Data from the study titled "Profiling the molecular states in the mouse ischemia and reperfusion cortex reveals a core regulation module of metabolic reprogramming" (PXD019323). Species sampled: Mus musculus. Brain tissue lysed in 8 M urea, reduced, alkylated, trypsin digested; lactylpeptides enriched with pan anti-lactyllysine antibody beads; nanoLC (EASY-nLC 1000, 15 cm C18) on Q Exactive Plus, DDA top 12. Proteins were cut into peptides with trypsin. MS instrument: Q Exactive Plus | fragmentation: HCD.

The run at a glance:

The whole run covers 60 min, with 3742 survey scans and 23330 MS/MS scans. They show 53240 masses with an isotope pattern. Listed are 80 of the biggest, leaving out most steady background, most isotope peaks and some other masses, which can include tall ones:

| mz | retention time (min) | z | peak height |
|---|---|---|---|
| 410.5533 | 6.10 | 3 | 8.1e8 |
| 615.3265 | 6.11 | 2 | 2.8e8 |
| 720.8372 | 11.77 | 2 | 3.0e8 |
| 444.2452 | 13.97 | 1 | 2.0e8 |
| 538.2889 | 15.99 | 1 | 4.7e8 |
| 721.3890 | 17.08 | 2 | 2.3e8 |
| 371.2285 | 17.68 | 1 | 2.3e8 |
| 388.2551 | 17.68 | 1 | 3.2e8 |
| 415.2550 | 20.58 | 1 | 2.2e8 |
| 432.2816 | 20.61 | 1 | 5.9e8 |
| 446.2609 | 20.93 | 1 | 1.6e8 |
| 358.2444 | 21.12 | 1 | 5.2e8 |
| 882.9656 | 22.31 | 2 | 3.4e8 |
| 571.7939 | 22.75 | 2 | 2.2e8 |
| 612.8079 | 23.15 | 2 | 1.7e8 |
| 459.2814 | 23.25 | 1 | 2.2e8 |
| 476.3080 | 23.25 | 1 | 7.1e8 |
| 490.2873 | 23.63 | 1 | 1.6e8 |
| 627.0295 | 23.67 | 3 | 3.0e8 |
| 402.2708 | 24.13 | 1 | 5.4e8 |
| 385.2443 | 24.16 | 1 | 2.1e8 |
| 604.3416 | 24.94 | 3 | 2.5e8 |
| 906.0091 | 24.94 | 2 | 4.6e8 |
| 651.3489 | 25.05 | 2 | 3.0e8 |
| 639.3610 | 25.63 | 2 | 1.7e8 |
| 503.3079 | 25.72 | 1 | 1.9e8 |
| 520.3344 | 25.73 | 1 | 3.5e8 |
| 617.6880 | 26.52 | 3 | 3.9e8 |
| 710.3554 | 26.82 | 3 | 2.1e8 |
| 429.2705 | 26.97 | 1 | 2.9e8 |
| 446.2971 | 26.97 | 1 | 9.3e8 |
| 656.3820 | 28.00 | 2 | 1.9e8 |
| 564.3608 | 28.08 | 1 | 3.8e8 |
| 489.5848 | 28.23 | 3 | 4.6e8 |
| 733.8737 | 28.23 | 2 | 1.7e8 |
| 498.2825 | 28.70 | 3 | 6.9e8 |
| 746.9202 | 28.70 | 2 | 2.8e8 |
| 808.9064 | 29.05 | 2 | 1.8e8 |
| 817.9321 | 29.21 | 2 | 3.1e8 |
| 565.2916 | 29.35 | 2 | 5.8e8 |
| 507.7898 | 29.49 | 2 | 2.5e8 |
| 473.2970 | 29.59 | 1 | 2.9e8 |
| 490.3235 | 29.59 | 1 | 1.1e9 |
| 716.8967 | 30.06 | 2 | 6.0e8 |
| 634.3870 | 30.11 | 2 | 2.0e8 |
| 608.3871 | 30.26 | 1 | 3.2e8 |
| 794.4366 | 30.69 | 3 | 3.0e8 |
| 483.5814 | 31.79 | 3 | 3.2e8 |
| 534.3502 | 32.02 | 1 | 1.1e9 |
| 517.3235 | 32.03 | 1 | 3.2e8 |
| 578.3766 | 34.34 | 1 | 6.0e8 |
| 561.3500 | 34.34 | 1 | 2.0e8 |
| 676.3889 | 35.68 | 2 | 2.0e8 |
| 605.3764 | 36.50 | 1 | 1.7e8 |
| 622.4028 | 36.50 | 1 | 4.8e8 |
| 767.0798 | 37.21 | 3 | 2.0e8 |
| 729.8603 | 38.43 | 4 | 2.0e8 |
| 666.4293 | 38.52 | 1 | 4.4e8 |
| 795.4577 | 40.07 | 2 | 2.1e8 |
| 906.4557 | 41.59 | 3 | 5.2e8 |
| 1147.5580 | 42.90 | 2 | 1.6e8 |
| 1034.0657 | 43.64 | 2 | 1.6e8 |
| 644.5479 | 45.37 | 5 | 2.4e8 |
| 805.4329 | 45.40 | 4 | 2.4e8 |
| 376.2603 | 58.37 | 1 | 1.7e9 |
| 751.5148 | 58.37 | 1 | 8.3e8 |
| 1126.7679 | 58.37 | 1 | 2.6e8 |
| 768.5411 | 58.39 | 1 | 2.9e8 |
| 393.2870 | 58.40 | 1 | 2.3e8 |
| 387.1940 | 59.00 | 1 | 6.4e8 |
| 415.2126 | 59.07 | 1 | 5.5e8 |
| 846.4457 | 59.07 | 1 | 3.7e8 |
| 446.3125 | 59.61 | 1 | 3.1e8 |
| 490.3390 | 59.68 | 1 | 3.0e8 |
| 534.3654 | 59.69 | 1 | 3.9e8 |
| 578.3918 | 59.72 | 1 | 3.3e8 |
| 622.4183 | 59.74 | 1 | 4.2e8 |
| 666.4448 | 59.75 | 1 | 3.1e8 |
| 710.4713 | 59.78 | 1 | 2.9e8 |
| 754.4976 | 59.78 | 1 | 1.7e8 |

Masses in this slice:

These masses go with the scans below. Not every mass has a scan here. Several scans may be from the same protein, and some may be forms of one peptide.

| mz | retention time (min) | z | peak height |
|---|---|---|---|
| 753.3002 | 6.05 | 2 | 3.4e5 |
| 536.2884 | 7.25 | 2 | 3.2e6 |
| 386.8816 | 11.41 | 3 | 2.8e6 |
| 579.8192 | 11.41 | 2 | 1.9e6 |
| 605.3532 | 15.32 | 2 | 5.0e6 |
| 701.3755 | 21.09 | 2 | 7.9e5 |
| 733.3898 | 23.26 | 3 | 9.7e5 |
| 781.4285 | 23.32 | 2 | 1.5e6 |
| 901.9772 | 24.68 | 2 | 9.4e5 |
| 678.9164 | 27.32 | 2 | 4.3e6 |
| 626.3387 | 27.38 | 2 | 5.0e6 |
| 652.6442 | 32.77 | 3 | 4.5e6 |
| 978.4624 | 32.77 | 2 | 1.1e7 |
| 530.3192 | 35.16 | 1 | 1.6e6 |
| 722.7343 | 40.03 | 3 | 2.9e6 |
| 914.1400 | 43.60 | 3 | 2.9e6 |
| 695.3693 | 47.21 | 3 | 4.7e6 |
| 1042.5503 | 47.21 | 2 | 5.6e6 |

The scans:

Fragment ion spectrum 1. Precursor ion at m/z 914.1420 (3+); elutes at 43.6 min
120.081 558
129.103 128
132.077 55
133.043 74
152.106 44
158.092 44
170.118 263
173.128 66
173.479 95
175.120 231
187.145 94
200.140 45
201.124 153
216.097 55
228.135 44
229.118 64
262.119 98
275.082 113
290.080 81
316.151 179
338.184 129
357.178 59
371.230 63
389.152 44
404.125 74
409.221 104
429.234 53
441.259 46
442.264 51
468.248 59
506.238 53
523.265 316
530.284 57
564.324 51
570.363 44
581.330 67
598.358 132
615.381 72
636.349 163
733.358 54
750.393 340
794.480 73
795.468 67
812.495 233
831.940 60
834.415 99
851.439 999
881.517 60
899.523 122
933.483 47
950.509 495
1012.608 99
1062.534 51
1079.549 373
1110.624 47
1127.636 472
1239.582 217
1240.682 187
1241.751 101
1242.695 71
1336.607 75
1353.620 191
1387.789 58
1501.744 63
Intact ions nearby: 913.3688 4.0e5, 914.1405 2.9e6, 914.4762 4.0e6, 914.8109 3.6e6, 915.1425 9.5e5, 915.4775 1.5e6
Interpretation: KLENLK(+86.04)SLDLFNC(+57.02)EVTNLNAYR, 90%
Protein: Acidic leucine-rich nuclear phosphoprotein 32 family member A (Anp32a, O35381)
Ions assigned: 120.081: imm(F), 133.043: imm(C(cam)), 158.092: y1-NH3, 173.128: internal SL-CO, 175.120: y1, 200.140: internal NL-CO, 201.124: internal SL, 216.097: internal TN, 228.135: internal NL, 229.118: internal LD, 262.119: internal FN, 275.082: internal NC(+57.02), 290.080: internal C(+57.02)E, 316.151: internal SLD, 338.184: y2, 357.178: internal LEN, 371.230: b3, 389.152: internal C(+57.02)EV, 404.125: internal NC(+57.02)E, 409.221: y3, 429.234: internal SLDL, 441.259: b7-H2O^2+, 442.264: internal NLK(+86.04), 468.248: b4-NH3, 506.238: y4-NH3, 523.265: y4, 530.284: internal K(+86.04)SLD, 564.324: b9^2+, 570.363: a5, 581.330: b5-NH3, 598.358: b5, 636.349: y5, 750.393: y6, 794.480: b6-H2O, 795.468: b6-NH3, 812.495: b6, 834.415: y7-NH3, 851.439: y7, 881.517: b7-H2O, 899.523: b7, 933.483: y8-NH3, 950.509: y8, 1012.608: b8, 1062.534: y9-NH3, 1079.549: y9, 1127.636: b9, 1239.582: y10, 1336.607: y11-NH3, 1353.620: y11, 1387.789: b11

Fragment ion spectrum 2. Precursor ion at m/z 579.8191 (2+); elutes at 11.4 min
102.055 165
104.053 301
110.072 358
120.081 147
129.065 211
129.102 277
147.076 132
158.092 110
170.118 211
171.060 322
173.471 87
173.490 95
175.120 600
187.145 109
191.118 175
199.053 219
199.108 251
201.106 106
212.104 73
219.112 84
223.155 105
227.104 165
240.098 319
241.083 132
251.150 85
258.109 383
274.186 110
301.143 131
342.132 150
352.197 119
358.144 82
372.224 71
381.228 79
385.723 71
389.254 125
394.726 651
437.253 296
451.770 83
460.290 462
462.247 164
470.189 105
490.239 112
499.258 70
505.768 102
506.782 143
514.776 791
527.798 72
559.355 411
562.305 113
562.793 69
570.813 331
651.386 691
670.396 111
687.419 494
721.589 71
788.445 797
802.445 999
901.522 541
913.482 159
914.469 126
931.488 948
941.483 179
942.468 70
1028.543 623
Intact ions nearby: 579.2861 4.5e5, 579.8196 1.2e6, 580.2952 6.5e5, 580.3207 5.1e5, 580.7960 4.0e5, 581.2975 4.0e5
Interpretation: EQLHK(+86.04)YVR, 90%
Protein: Nuclear distribution protein nudE-like 1 (Ndel1, Q9ERR1)
Ions assigned: 102.055: a1, 110.072: imm(H), 158.092: y1-NH3, 175.120: y1, 240.098: b2-H2O, 241.083: b2-NH3, 258.109: b2, 274.186: y2, 394.726: y5^2+, 437.253: y3, 490.239: b4-H2O, 506.782: y7-NH3^2+, 570.813: p-H2O^2+, 651.386: y4, 788.445: y5, 901.522: y6

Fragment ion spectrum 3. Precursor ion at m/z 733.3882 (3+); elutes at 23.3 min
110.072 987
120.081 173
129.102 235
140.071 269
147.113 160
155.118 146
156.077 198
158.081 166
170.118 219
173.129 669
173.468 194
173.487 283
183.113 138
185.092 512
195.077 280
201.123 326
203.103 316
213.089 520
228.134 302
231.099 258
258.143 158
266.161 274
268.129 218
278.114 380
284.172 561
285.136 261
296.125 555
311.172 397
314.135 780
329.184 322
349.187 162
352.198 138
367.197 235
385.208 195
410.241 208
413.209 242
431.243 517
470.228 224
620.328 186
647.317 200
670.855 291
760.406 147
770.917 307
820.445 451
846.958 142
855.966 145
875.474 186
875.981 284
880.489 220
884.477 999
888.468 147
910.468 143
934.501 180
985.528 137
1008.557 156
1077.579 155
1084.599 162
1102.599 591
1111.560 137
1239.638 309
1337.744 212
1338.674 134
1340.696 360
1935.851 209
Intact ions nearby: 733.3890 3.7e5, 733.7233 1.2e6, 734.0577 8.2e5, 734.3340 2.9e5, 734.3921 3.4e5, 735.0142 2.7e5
Interpretation: ETTVGAVTVTHK(+86.04)QLTDFHK, 90%
Protein: Transportin-3 (Tnpo3, Q6P2B1)
Ions assigned: 110.072: imm(H), 120.081: imm(F), 129.102: y1-H2O, 147.113: y1, 173.129: internal TV-CO, 183.113: internal TV-H2O, 201.123: internal TV, 203.103: a2, 213.089: b2-H2O, 228.134: internal VGA, 231.099: b2, 266.161: y2-H2O, 284.172: y2, 285.136: internal FH, 314.135: b3-H2O, 329.184: internal TVGA, 352.198: internal HK(+86.04), 413.209: b4-H2O, 431.243: y3, 470.228: b5-H2O, 620.328: y9^2+, 647.317: y5, 670.855: y10^2+, 760.406: y6, 770.917: y12^2+, 820.445: y13^2+, 846.958: y14-H2O^2+, 855.966: y14^2+, 875.474: y15-H2O^2+, 875.981: y15-H2O^2+ isotope, 884.477: b16^2+, 888.468: y7, 1084.599: y8-H2O, 1102.599: y8, 1239.638: y9, 1340.696: y10

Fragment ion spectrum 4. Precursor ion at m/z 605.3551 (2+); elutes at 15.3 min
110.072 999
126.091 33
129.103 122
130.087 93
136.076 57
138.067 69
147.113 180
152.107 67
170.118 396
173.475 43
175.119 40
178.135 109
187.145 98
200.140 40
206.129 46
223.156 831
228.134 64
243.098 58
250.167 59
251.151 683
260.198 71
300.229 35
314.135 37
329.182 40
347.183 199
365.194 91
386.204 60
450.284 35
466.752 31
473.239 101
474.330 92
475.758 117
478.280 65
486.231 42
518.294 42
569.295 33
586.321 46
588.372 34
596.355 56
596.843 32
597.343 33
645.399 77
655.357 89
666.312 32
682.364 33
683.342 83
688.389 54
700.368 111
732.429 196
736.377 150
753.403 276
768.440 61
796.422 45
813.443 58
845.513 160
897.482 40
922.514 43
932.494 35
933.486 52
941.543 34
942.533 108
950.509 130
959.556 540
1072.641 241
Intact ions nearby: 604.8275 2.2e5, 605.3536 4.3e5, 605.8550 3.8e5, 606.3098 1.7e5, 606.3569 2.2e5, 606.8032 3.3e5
Interpretation: HLNLSGNK(+86.04)IK, 90%
Protein: Acidic leucine-rich nuclear phosphoprotein 32 family member A (Anp32a, O35381) (or a close relative)
Ions assigned: 110.072: imm(H), 129.103: y1-H2O, 130.087: y1-NH3, 147.113: y1, 200.140: internal LN-CO, 223.156: a2, 228.134: internal LN, 251.151: b2, 260.198: y2, 329.182: internal NK(+86.04), 347.183: b3-H2O, 365.194: b3, 386.204: internal GNK(+86.04), 450.284: a4, 466.752: b8-H2O^2+, 473.239: internal SGNK(+86.04), 474.330: y3, 475.758: b8^2+, 478.280: b4, 588.372: y4, 596.843: p-NH3^2+, 597.343: p-NH3^2+ isotope, 645.399: y5, 732.429: y6, 736.377: b7, 845.513: y7, 922.514: a8, 932.494: b8-H2O, 933.486: b8-NH3, 941.543: y8-H2O, 942.533: y8-NH3, 950.509: b8, 959.556: y8, 1072.641: y9

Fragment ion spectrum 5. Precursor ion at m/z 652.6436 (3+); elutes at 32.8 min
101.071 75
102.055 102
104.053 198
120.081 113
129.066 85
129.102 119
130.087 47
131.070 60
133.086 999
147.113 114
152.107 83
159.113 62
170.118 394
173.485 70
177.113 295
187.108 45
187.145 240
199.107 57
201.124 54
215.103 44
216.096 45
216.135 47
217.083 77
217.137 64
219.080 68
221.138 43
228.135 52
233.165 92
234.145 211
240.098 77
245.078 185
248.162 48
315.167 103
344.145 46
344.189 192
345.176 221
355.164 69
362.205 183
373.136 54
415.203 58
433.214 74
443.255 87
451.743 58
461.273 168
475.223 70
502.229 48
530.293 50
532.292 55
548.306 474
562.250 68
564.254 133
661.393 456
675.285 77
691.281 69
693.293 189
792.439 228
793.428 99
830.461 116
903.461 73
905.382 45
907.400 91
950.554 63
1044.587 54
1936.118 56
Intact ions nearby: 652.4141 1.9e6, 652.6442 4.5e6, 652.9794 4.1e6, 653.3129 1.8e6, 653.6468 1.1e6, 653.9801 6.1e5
Interpretation: MSMK(+86.04)EVDEQMLSVQSK, 85% / anything else, 15%
Protein: Tubulin beta-4A chain (Tubb4a, Q9D6F9)
Ions assigned: 101.071: imm(Q), 102.055: imm(E), 104.053: imm(M), 129.102: y1-H2O, 130.087: y1-NH3, 147.113: y1, 159.113: internal SV-CO, 187.108: internal SV, 201.124: internal LS, 215.103: internal VD, 216.135: y2-H2O, 217.083: internal DE-CO, 219.080: b2, 228.135: internal VQ, 234.145: y2, 245.078: internal DE, 315.167: internal SVQ, 344.145: internal EVD, 344.189: y3-H2O, 345.176: y3-NH3, 362.205: y3, 373.136: internal DEQ, 415.203: internal SMK(+86.04)-H2O, 433.214: internal SMK(+86.04), 443.255: y4-H2O, 451.743: y8-H2O^2+, 461.273: y4, 475.223: internal MK(+86.04)E, 530.293: y5-H2O, 548.306: y5, 564.254: b4, 661.393: y6, 675.285: b5-H2O, 693.293: b5, 792.439: y7, 903.461: y8-NH3, 907.400: b7

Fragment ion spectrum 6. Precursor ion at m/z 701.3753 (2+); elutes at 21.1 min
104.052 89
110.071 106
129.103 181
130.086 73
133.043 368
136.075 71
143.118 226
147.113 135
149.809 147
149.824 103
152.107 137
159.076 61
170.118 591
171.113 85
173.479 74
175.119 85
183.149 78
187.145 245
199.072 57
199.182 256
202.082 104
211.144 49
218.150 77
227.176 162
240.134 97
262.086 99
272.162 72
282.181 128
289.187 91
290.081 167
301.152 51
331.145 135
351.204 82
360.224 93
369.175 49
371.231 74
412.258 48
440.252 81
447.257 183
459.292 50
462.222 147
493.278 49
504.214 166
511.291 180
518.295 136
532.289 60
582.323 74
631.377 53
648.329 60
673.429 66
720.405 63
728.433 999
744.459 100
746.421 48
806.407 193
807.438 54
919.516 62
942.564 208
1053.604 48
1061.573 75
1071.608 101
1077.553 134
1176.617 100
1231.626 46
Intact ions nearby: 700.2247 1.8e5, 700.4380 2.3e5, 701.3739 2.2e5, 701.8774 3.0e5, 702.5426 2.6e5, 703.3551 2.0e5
Interpretation: GLC(+57.02)EK(+86.04)PLASAAAK, 90%
Protein: Transportin-3 (Tnpo3, Q6P2B1)
Ions assigned: 129.103: y1-H2O, 130.086: y1-NH3, 133.043: imm(C(cam)), 143.118: a2, 147.113: y1, 171.113: b2, 218.150: y2, 272.162: y3-NH3, 282.181: internal PLA, 289.187: y3, 301.152: internal ASAA, 331.145: b3, 360.224: y4, 440.252: internal PLASA, 447.257: y5, 504.214: internal C(+57.02)EK(+86.04), 511.291: internal PLASAA, 518.295: y6, 631.377: y7, 728.433: y8, 942.564: y9, 1053.604: y10-H2O, 1071.608: y10, 1231.626: y11

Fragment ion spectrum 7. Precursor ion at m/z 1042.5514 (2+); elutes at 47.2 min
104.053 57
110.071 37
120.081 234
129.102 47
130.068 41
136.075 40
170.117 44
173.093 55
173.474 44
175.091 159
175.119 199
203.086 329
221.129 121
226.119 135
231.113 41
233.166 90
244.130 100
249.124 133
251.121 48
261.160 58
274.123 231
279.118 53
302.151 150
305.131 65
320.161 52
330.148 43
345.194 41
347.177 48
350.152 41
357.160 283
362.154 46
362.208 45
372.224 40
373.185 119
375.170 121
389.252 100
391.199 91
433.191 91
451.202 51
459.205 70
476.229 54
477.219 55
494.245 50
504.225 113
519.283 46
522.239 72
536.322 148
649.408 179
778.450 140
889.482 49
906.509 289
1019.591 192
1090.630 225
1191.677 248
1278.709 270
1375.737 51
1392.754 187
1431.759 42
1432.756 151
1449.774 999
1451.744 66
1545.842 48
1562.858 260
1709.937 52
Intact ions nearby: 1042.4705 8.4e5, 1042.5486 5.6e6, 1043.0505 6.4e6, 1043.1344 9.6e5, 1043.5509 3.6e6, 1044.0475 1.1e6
Interpretation: MAATFIGNSTAIQELFK(+86.04)R, 90%
Protein: Tubulin beta-4A chain (Tubb4a, Q9D6F9)
Ions assigned: 104.053: imm(M), 120.081: imm(F), 173.093: internal AT, 175.091: a2, 175.119: y1, 203.086: b2, 221.129: internal TF-CO, 226.119: internal AAT-H2O, 231.113: internal TF-H2O, 233.166: internal FI-CO, 244.130: internal AAT, 249.124: internal TF, 261.160: internal FI, 274.123: b3, 302.151: internal ATF-H2O, 320.161: internal ATF, 347.177: a4, 357.160: b4-H2O, 362.208: internal FK(+86.04), 372.224: y2-NH3, 375.170: b4, 389.252: y2, 391.199: internal AATF, 494.245: a5, 504.225: b5-H2O, 522.239: b5, 536.322: y3, 649.408: y4, 778.450: y5, 889.482: y6-NH3, 906.509: y6, 1019.591: y7, 1090.630: y8, 1191.677: y9, 1278.709: y10, 1375.737: y11-NH3, 1392.754: y11, 1431.759: y12-H2O, 1432.756: y12-NH3, 1449.774: y12, 1545.842: y13-NH3, 1562.858: y13, 1709.937: y14

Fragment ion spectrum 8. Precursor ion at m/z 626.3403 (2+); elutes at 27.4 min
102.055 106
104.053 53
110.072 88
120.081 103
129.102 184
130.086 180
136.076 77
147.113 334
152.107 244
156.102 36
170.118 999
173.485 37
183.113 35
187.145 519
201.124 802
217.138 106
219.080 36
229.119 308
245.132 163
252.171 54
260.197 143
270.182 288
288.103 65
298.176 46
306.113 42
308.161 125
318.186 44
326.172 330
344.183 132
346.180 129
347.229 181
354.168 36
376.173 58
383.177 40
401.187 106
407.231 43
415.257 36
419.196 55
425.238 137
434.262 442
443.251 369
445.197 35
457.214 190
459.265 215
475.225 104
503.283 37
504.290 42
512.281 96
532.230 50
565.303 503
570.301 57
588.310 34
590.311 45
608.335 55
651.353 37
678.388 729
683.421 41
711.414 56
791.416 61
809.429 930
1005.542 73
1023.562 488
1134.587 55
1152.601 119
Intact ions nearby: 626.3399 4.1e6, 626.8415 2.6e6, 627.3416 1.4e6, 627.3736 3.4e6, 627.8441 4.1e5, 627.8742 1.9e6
Interpretation: VEK(+86.04)MLMSSIK, 90%
Protein: Inositol monophosphatase 1 (Impa1, O55023)
Ions assigned: 102.055: imm(E), 104.053: imm(M), 129.102: y1-H2O, 130.086: y1-NH3, 147.113: y1, 201.124: a2, 217.138: internal ML-CO, 219.080: internal MS, 229.119: b2, 245.132: internal ML, 260.197: y2, 288.103: internal MSS-H2O, 306.113: internal MSS, 318.186: internal K(+86.04)M-CO, 326.172: internal EK(+86.04)-H2O, 344.183: internal EK(+86.04), 346.180: internal K(+86.04)M, 347.229: y3, 376.173: internal MLM, 415.257: a3, 419.196: internal LMSS, 425.238: b3-H2O, 434.262: y4, 443.251: b3, 457.214: internal EK(+86.04)M-H2O, 459.265: internal K(+86.04)ML, 475.225: internal EK(+86.04)M, 503.283: y8-H2O^2+, 512.281: y8^2+, 565.303: y5, 588.310: internal EK(+86.04)ML, 678.388: y6, 791.416: y7-H2O, 809.429: y7, 1005.542: y8-H2O, 1023.562: y8, 1134.587: y9-H2O, 1152.601: y9

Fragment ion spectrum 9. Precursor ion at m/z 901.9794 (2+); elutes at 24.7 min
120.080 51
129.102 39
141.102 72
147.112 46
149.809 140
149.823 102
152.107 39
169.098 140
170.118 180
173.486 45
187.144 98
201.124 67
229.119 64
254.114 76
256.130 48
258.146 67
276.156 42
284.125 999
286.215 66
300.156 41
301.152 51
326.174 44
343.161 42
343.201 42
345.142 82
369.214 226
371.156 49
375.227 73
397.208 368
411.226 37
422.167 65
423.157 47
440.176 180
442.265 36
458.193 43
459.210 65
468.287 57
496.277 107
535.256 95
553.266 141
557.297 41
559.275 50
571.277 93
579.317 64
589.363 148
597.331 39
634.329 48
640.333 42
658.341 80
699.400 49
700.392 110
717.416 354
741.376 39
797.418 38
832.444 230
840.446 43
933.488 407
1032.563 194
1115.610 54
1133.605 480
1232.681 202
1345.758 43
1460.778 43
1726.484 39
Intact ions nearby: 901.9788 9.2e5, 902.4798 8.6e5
Interpretation: SSPADLVTVTDQK(+86.04)VEK, 90%
Protein: Inositol monophosphatase 1 (Impa1, O55023)
Ions assigned: 129.102: y1-H2O, 141.102: internal PA-CO, 147.112: y1, 169.098: internal PA, 201.124: internal VT, 229.119: internal DL, 254.114: b3-H2O, 256.130: internal SPA, 258.146: y2-H2O, 276.156: y2, 284.125: internal PAD, 300.156: internal ADL, 343.161: b4, 343.201: internal QK(+86.04), 345.142: internal TDQ, 371.156: internal SPAD, 375.227: y3, 397.208: internal PADL, 440.176: b5-H2O, 442.265: internal QK(+86.04)V, 458.193: b5, 496.277: internal PADLV, 553.266: b6-H2O, 557.297: internal DQK(+86.04)V, 559.275: internal TDQK(+86.04), 571.277: b6, 589.363: y4, 699.400: y5-H2O, 700.392: y5-NH3, 717.416: y5, 832.444: y6, 933.488: y7, 1032.563: y8, 1115.610: y9-H2O, 1133.605: y9, 1232.681: y10, 1345.758: y11, 1460.778: y12

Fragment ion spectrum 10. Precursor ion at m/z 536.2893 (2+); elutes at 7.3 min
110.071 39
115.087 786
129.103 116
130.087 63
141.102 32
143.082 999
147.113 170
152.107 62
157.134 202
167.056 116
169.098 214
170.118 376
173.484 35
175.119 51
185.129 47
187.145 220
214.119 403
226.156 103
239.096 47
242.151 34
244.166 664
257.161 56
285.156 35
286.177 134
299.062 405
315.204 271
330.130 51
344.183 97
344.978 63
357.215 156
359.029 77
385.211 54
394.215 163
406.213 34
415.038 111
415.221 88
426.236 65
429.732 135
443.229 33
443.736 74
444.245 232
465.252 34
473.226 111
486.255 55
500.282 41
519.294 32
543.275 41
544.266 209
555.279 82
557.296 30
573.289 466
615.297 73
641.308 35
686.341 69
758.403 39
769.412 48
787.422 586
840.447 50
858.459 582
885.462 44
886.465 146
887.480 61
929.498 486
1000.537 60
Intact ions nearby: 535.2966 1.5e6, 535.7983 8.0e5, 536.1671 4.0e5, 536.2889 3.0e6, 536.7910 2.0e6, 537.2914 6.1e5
Interpretation: AAAAK(+86.04)EEAPK, 90%
Protein: Brain acid soluble protein 1 (Basp1, Q91XV3)
Ions assigned: 115.087: a2, 129.103: y1-H2O, 130.087: y1-NH3, 141.102: internal AP-CO, 143.082: b2, 147.113: y1, 169.098: internal AP, 214.119: b3, 226.156: y2-H2O, 244.166: y2, 257.161: a4, 285.156: b4, 286.177: internal AK(+86.04), 315.204: y3, 330.130: internal EEA, 344.183: internal K(+86.04)E, 357.215: internal AAK(+86.04), 385.211: y6-H2O^2+, 394.215: y6^2+, 415.221: internal AK(+86.04)E, 426.236: y4-H2O, 429.732: y7^2+, 444.245: y4, 465.252: y8^2+, 473.226: internal K(+86.04)EE, 486.255: internal AAK(+86.04)E, 544.266: internal AK(+86.04)EE, 555.279: y5-H2O, 573.289: y5, 769.412: y6-H2O, 787.422: y6, 840.447: y7-H2O, 858.459: y7, 929.498: y8, 1000.537: y9

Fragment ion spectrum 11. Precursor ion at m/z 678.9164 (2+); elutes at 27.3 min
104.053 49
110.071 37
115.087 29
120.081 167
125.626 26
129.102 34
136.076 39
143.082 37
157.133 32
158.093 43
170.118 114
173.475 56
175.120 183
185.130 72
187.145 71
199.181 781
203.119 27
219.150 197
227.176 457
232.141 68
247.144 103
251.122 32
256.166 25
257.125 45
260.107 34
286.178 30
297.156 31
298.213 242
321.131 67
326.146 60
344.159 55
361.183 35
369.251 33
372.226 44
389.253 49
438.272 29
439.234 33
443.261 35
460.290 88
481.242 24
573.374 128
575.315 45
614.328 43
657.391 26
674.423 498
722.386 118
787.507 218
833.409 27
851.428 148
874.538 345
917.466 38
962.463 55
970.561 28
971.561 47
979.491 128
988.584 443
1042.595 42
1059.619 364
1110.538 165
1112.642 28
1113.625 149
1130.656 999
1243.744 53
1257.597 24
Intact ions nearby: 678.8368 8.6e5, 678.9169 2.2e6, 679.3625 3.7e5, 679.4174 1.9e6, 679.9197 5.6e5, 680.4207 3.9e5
Interpretation: IIAANSITLAK(+86.04)R, 90%
Protein: Inositol monophosphatase 1 (Impa1, O55023)
Ions assigned: 115.087: internal AA-CO, 143.082: internal AA, 157.133: internal IA-CO, 158.093: y1-NH3, 175.120: y1, 185.130: internal IA, 199.181: a2, 227.176: b2, 256.166: internal IAA, 257.125: internal AAN, 286.178: internal AK(+86.04), 298.213: b3, 344.159: internal AANS, 369.251: b4, 372.226: y2-NH3, 389.253: y2, 443.261: y3-NH3, 460.290: y3, 573.374: y4, 657.391: y5-NH3, 674.423: y5, 787.507: y6, 874.538: y7, 971.561: y8-NH3, 988.584: y8, 1042.595: y9-NH3, 1059.619: y9, 1112.642: y10-H2O, 1113.625: y10-NH3, 1130.656: y10, 1243.744: y11

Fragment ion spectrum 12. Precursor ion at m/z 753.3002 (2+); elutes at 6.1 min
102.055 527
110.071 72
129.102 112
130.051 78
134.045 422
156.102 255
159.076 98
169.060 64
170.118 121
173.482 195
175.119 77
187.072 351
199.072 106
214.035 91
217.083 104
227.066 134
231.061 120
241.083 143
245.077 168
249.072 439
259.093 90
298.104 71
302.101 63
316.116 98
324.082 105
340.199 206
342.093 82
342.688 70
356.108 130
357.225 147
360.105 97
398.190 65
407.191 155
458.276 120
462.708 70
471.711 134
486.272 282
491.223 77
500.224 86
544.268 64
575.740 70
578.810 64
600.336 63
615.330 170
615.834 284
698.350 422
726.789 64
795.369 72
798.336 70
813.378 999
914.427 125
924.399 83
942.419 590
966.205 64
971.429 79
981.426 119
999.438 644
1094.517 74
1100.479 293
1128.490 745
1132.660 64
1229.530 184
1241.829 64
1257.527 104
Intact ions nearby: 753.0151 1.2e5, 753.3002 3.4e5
Interpretation: K(+72.02)REPDDEGEEDD, 85% / anything else, 15%
Protein: Acidic leucine-rich nuclear phosphoprotein 32 family member A (Anp32a, O35381)
Ions assigned: 102.055: imm(E), 134.045: y1, 159.076: internal EG-CO, 169.060: internal EG-H2O, 187.072: internal EG, 217.083: internal DE-CO, 227.066: internal DE-H2O, 231.061: y2-H2O, 241.083: internal EE-H2O, 245.077: internal DE, 249.072: y2, 259.093: internal EE, 298.104: internal EGE-H2O, 302.101: internal DEG, 316.116: internal EGE, 340.199: b2-NH3, 357.225: b2, 360.105: y3-H2O, 398.190: b6-H2O^2+, 407.191: b6^2+, 458.276: a3, 462.708: b7-H2O^2+, 471.711: b7^2+, 486.272: b3, 491.223: b8-H2O^2+, 500.224: b8^2+, 698.350: b5, 795.369: b6-H2O, 813.378: b6, 914.427: a7, 924.399: b7-H2O, 942.419: b7, 981.426: b8-H2O, 999.438: b8, 1128.490: b9, 1229.530: a10, 1257.527: b10

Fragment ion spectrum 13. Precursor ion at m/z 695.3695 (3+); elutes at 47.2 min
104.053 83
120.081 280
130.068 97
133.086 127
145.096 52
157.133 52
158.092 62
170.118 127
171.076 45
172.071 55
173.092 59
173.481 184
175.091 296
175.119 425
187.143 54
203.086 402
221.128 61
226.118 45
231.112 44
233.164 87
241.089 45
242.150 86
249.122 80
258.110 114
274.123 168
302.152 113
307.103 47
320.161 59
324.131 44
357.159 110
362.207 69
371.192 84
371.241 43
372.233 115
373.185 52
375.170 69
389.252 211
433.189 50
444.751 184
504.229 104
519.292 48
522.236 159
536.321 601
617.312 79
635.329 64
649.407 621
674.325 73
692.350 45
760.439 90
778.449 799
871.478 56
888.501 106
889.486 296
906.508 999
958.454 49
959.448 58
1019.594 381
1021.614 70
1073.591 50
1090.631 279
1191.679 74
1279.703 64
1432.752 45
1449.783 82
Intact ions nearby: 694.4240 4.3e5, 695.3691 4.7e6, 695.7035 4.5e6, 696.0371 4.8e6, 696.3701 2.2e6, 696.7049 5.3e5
Same neutral mass as scan 7, at another charge and at about the same time. The peaks in common include scan 7's y3, y4, y5, y6, y7, y8, y9 and y12.
Interpretation: MAATFIGNSTAIQELFK(+86.04)R, 90%
Protein: Tubulin beta-4A chain (Tubb4a, Q9D6F9)
Ions assigned: 104.053: imm(M), 120.081: imm(F), 145.096: internal AT-CO, 158.092: y1-NH3, 172.071: internal GN, 173.092: internal AT, 175.091: a2, 175.119: y1, 203.086: b2, 221.128: internal TF-CO, 231.112: internal TF-H2O, 242.150: internal IQ, 249.122: internal TF, 258.110: internal QE, 274.123: b3, 302.152: internal ATF-H2O, 320.161: internal ATF, 357.159: b4-H2O, 362.207: internal FK(+86.04), 371.192: internal IQE, 371.241: y2-H2O, 375.170: b4, 389.252: y2, 444.751: y6-H2O^2+, 504.229: b5-H2O, 519.292: y3-NH3, 522.236: b5, 536.321: y3, 617.312: b6-H2O, 635.329: b6, 649.407: y4, 692.350: b7, 760.439: y5-H2O, 778.449: y5, 888.501: y6-H2O, 889.486: y6-NH3, 906.508: y6, 1019.594: y7, 1090.631: y8, 1191.679: y9, 1432.752: y12-NH3, 1449.783: y12

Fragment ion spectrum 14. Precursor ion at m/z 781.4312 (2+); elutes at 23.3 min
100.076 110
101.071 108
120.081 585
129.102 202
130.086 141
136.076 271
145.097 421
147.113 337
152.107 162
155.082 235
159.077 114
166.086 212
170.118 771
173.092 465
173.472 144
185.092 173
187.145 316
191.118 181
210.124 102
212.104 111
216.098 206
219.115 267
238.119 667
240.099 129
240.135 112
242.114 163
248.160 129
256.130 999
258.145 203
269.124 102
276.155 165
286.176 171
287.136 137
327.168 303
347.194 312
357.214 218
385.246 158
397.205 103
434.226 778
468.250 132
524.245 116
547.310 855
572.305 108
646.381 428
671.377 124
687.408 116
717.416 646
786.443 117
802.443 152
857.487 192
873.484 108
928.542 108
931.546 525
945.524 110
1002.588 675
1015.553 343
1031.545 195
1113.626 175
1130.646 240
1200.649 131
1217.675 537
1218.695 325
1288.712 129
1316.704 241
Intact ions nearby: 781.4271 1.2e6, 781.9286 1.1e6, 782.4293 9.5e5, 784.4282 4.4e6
Interpretation: ATTASQAK(+86.04)AVLSAEK, 90%
Protein: Serpin H1 (Serpinh1, P19324)
Ions assigned: 101.071: imm(Q), 129.102: y1-H2O, 130.086: y1-NH3, 145.097: a2, 147.113: y1, 155.082: b2-H2O, 159.077: internal AS, 173.092: b2, 216.098: internal SQ, 256.130: b3-H2O, 258.145: y2-H2O, 269.124: internal ASQ-H2O, 276.155: y2, 286.176: internal AK(+86.04), 287.136: internal ASQ, 327.168: b4-H2O, 347.194: y3, 357.214: internal AK(+86.04)A, 385.246: internal K(+86.04)AV, 434.226: y4, 547.310: y5, 646.381: y6, 717.416: y7, 931.546: y8, 1002.588: y9, 1015.553: b10, 1113.626: y10-NH3, 1130.646: y10, 1200.649: y11-NH3, 1217.675: y11, 1288.712: y12

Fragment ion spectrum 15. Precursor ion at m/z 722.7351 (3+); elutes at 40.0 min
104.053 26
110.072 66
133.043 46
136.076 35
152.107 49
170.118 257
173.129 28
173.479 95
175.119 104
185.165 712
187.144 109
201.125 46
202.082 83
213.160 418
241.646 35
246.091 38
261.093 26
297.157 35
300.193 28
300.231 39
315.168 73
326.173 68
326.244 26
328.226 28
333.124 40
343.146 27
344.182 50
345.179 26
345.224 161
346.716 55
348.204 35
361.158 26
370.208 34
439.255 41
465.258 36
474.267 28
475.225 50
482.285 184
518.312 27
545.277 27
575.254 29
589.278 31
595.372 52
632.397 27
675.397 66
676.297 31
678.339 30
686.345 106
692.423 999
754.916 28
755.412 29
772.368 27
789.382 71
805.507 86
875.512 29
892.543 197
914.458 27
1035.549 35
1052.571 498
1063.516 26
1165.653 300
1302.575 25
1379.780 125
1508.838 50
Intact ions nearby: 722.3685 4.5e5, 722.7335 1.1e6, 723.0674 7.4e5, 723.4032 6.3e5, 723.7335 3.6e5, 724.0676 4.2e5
Interpretation: IVLSNMEK(+86.04)LC(+57.02)SIPIHGIR, 90%
Protein: Inositol monophosphatase 1 (Impa1, O55023)
Ions assigned: 104.053: imm(M), 110.072: imm(H), 133.043: imm(C(cam)), 173.129: internal LS-CO, 175.119: y1, 185.165: a2, 201.125: internal LS, 202.082: internal SN, 213.160: b2, 241.646: y4^2+, 246.091: internal NM, 261.093: internal ME, 297.157: internal LSN-H2O, 300.193: internal VLS, 300.231: internal K(+86.04)L-CO, 315.168: internal LSN, 326.173: internal EK(+86.04)-H2O, 326.244: b3, 328.226: internal K(+86.04)L, 333.124: internal SNM, 343.146: internal LC(+57.02)S-H2O, 344.182: internal EK(+86.04), 345.224: y3, 346.716: y6^2+, 348.204: internal PIH, 361.158: internal LC(+57.02)S, 465.258: y4-NH3, 475.225: internal MEK(+86.04), 482.285: y4, 518.312: internal PIHGI, 595.372: y5, 675.397: y6-NH3, 692.423: y6, 754.916: y12^2+, 755.412: y12^2+ isotope, 805.507: y7, 875.512: y8-NH3, 892.543: y8, 1035.549: y9-NH3, 1052.571: y9, 1165.653: y10, 1379.780: y11, 1508.838: y12

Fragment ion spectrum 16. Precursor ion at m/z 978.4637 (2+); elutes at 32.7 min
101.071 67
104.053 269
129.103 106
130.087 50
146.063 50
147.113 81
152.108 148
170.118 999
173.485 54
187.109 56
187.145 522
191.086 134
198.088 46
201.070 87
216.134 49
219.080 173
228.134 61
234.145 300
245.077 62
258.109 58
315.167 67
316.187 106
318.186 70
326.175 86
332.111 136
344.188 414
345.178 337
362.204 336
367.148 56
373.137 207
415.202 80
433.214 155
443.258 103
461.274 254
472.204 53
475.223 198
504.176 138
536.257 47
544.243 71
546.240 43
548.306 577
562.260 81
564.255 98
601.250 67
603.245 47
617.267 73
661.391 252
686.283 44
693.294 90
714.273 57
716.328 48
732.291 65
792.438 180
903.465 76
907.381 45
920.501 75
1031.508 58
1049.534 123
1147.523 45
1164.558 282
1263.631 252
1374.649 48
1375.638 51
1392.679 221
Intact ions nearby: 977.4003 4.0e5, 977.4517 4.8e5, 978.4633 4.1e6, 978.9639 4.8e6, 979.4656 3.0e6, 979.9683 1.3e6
Same neutral mass as scan 5, at another charge and at about the same time. Shared peaks include that scan's b5, y1, y2, y3, y4, y5, y6 and y7.
Interpretation: MSMK(+86.04)EVDEQMLSVQSK, 90%
Protein: Tubulin beta-4A chain (Tubb4a, Q9D6F9)
Ions assigned: 101.071: imm(Q), 104.053: imm(M), 129.103: y1-H2O, 130.087: y1-NH3, 147.113: y1, 187.109: internal SV, 191.086: a2, 201.070: b2-H2O, 216.134: y2-H2O, 219.080: b2, 228.134: internal VQ, 234.145: y2, 245.077: internal DE, 258.109: internal EQ, 315.167: internal SVQ, 332.111: b3-H2O, 345.178: y3-NH3, 362.204: y3, 373.137: internal DEQ, 415.202: internal SMK(+86.04)-H2O, 433.214: internal SMK(+86.04), 443.258: y4-H2O, 461.274: y4, 472.204: internal VDEQ, 475.223: internal MK(+86.04)E, 504.176: internal DEQM, 536.257: a4, 546.240: b4-H2O, 548.306: y5, 562.260: internal SMK(+86.04)E, 564.255: b4, 661.391: y6, 693.294: b5, 792.438: y7, 903.465: y8-NH3, 920.501: y8, 1049.534: y9, 1147.523: y10-NH3, 1164.558: y10, 1263.631: y11, 1374.649: y12-H2O, 1375.638: y12-NH3, 1392.679: y12

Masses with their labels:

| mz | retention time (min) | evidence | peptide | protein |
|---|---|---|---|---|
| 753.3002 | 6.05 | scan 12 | K(+72.02)REPDDEGEEDD | Anp32a |
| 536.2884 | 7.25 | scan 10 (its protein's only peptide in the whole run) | AAAAK(+86.04)EEAPK | Basp1 (rests on one peptide) |
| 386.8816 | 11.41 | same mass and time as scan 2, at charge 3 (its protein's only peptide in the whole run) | EQLHK(+86.04)YVR | Ndel1 (rests on one peptide) |
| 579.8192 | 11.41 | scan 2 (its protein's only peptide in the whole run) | EQLHK(+86.04)YVR | Ndel1 (rests on one peptide) |
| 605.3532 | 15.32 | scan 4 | HLNLSGNK(+86.04)IK | Anp32a (or a close relative) |
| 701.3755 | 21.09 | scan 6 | GLC(+57.02)EK(+86.04)PLASAAAK | Tnpo3 |
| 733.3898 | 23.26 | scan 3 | ETTVGAVTVTHK(+86.04)QLTDFHK | Tnpo3 |
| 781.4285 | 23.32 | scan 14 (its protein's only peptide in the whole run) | ATTASQAK(+86.04)AVLSAEK | Serpinh1 (rests on one peptide) |
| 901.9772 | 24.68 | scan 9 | SSPADLVTVTDQK(+86.04)VEK | Impa1 |
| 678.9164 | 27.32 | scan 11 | IIAANSITLAK(+86.04)R | Impa1 |
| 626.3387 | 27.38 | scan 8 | VEK(+86.04)MLMSSIK | Impa1 |
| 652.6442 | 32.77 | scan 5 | MSMK(+86.04)EVDEQMLSVQSK | Tubb4a |
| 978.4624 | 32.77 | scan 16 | MSMK(+86.04)EVDEQMLSVQSK | Tubb4a |
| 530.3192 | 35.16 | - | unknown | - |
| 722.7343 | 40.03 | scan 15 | IVLSNMEK(+86.04)LC(+57.02)SIPIHGIR | Impa1 |
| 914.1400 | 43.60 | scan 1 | KLENLK(+86.04)SLDLFNC(+57.02)EVTNLNAYR | Anp32a |
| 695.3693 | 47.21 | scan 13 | MAATFIGNSTAIQELFK(+86.04)R | Tubb4a |
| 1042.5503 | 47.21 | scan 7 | MAATFIGNSTAIQELFK(+86.04)R | Tubb4a |

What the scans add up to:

- Scans 1, 4 and 12: 3 peptides of Acidic leucine-rich nuclear phosphoprotein 32 family member A (Anp32a, O35381). These scans cover residues 92-101, 111-132 and 236-247 of its 247 residues. 1 of the peptides could also come from a close relative.
- Scans 3 and 6: 2 peptides of Transportin-3 (Tnpo3, Q6P2B1). These scans cover residues 509-521 and 882-900 of its 923 residues.
- Scans 5, 7, 13 and 16: 2 peptides of Tubulin beta-4A chain (Tubb4a, Q9D6F9). These scans cover residues 321-336 and 363-380 of its 444 residues.
- Scans 8, 9, 11 and 15: 4 peptides of Inositol monophosphatase 1 (Impa1, O55023). These scans cover residues 37-59, 174-191 and 250-261 of its 277 residues.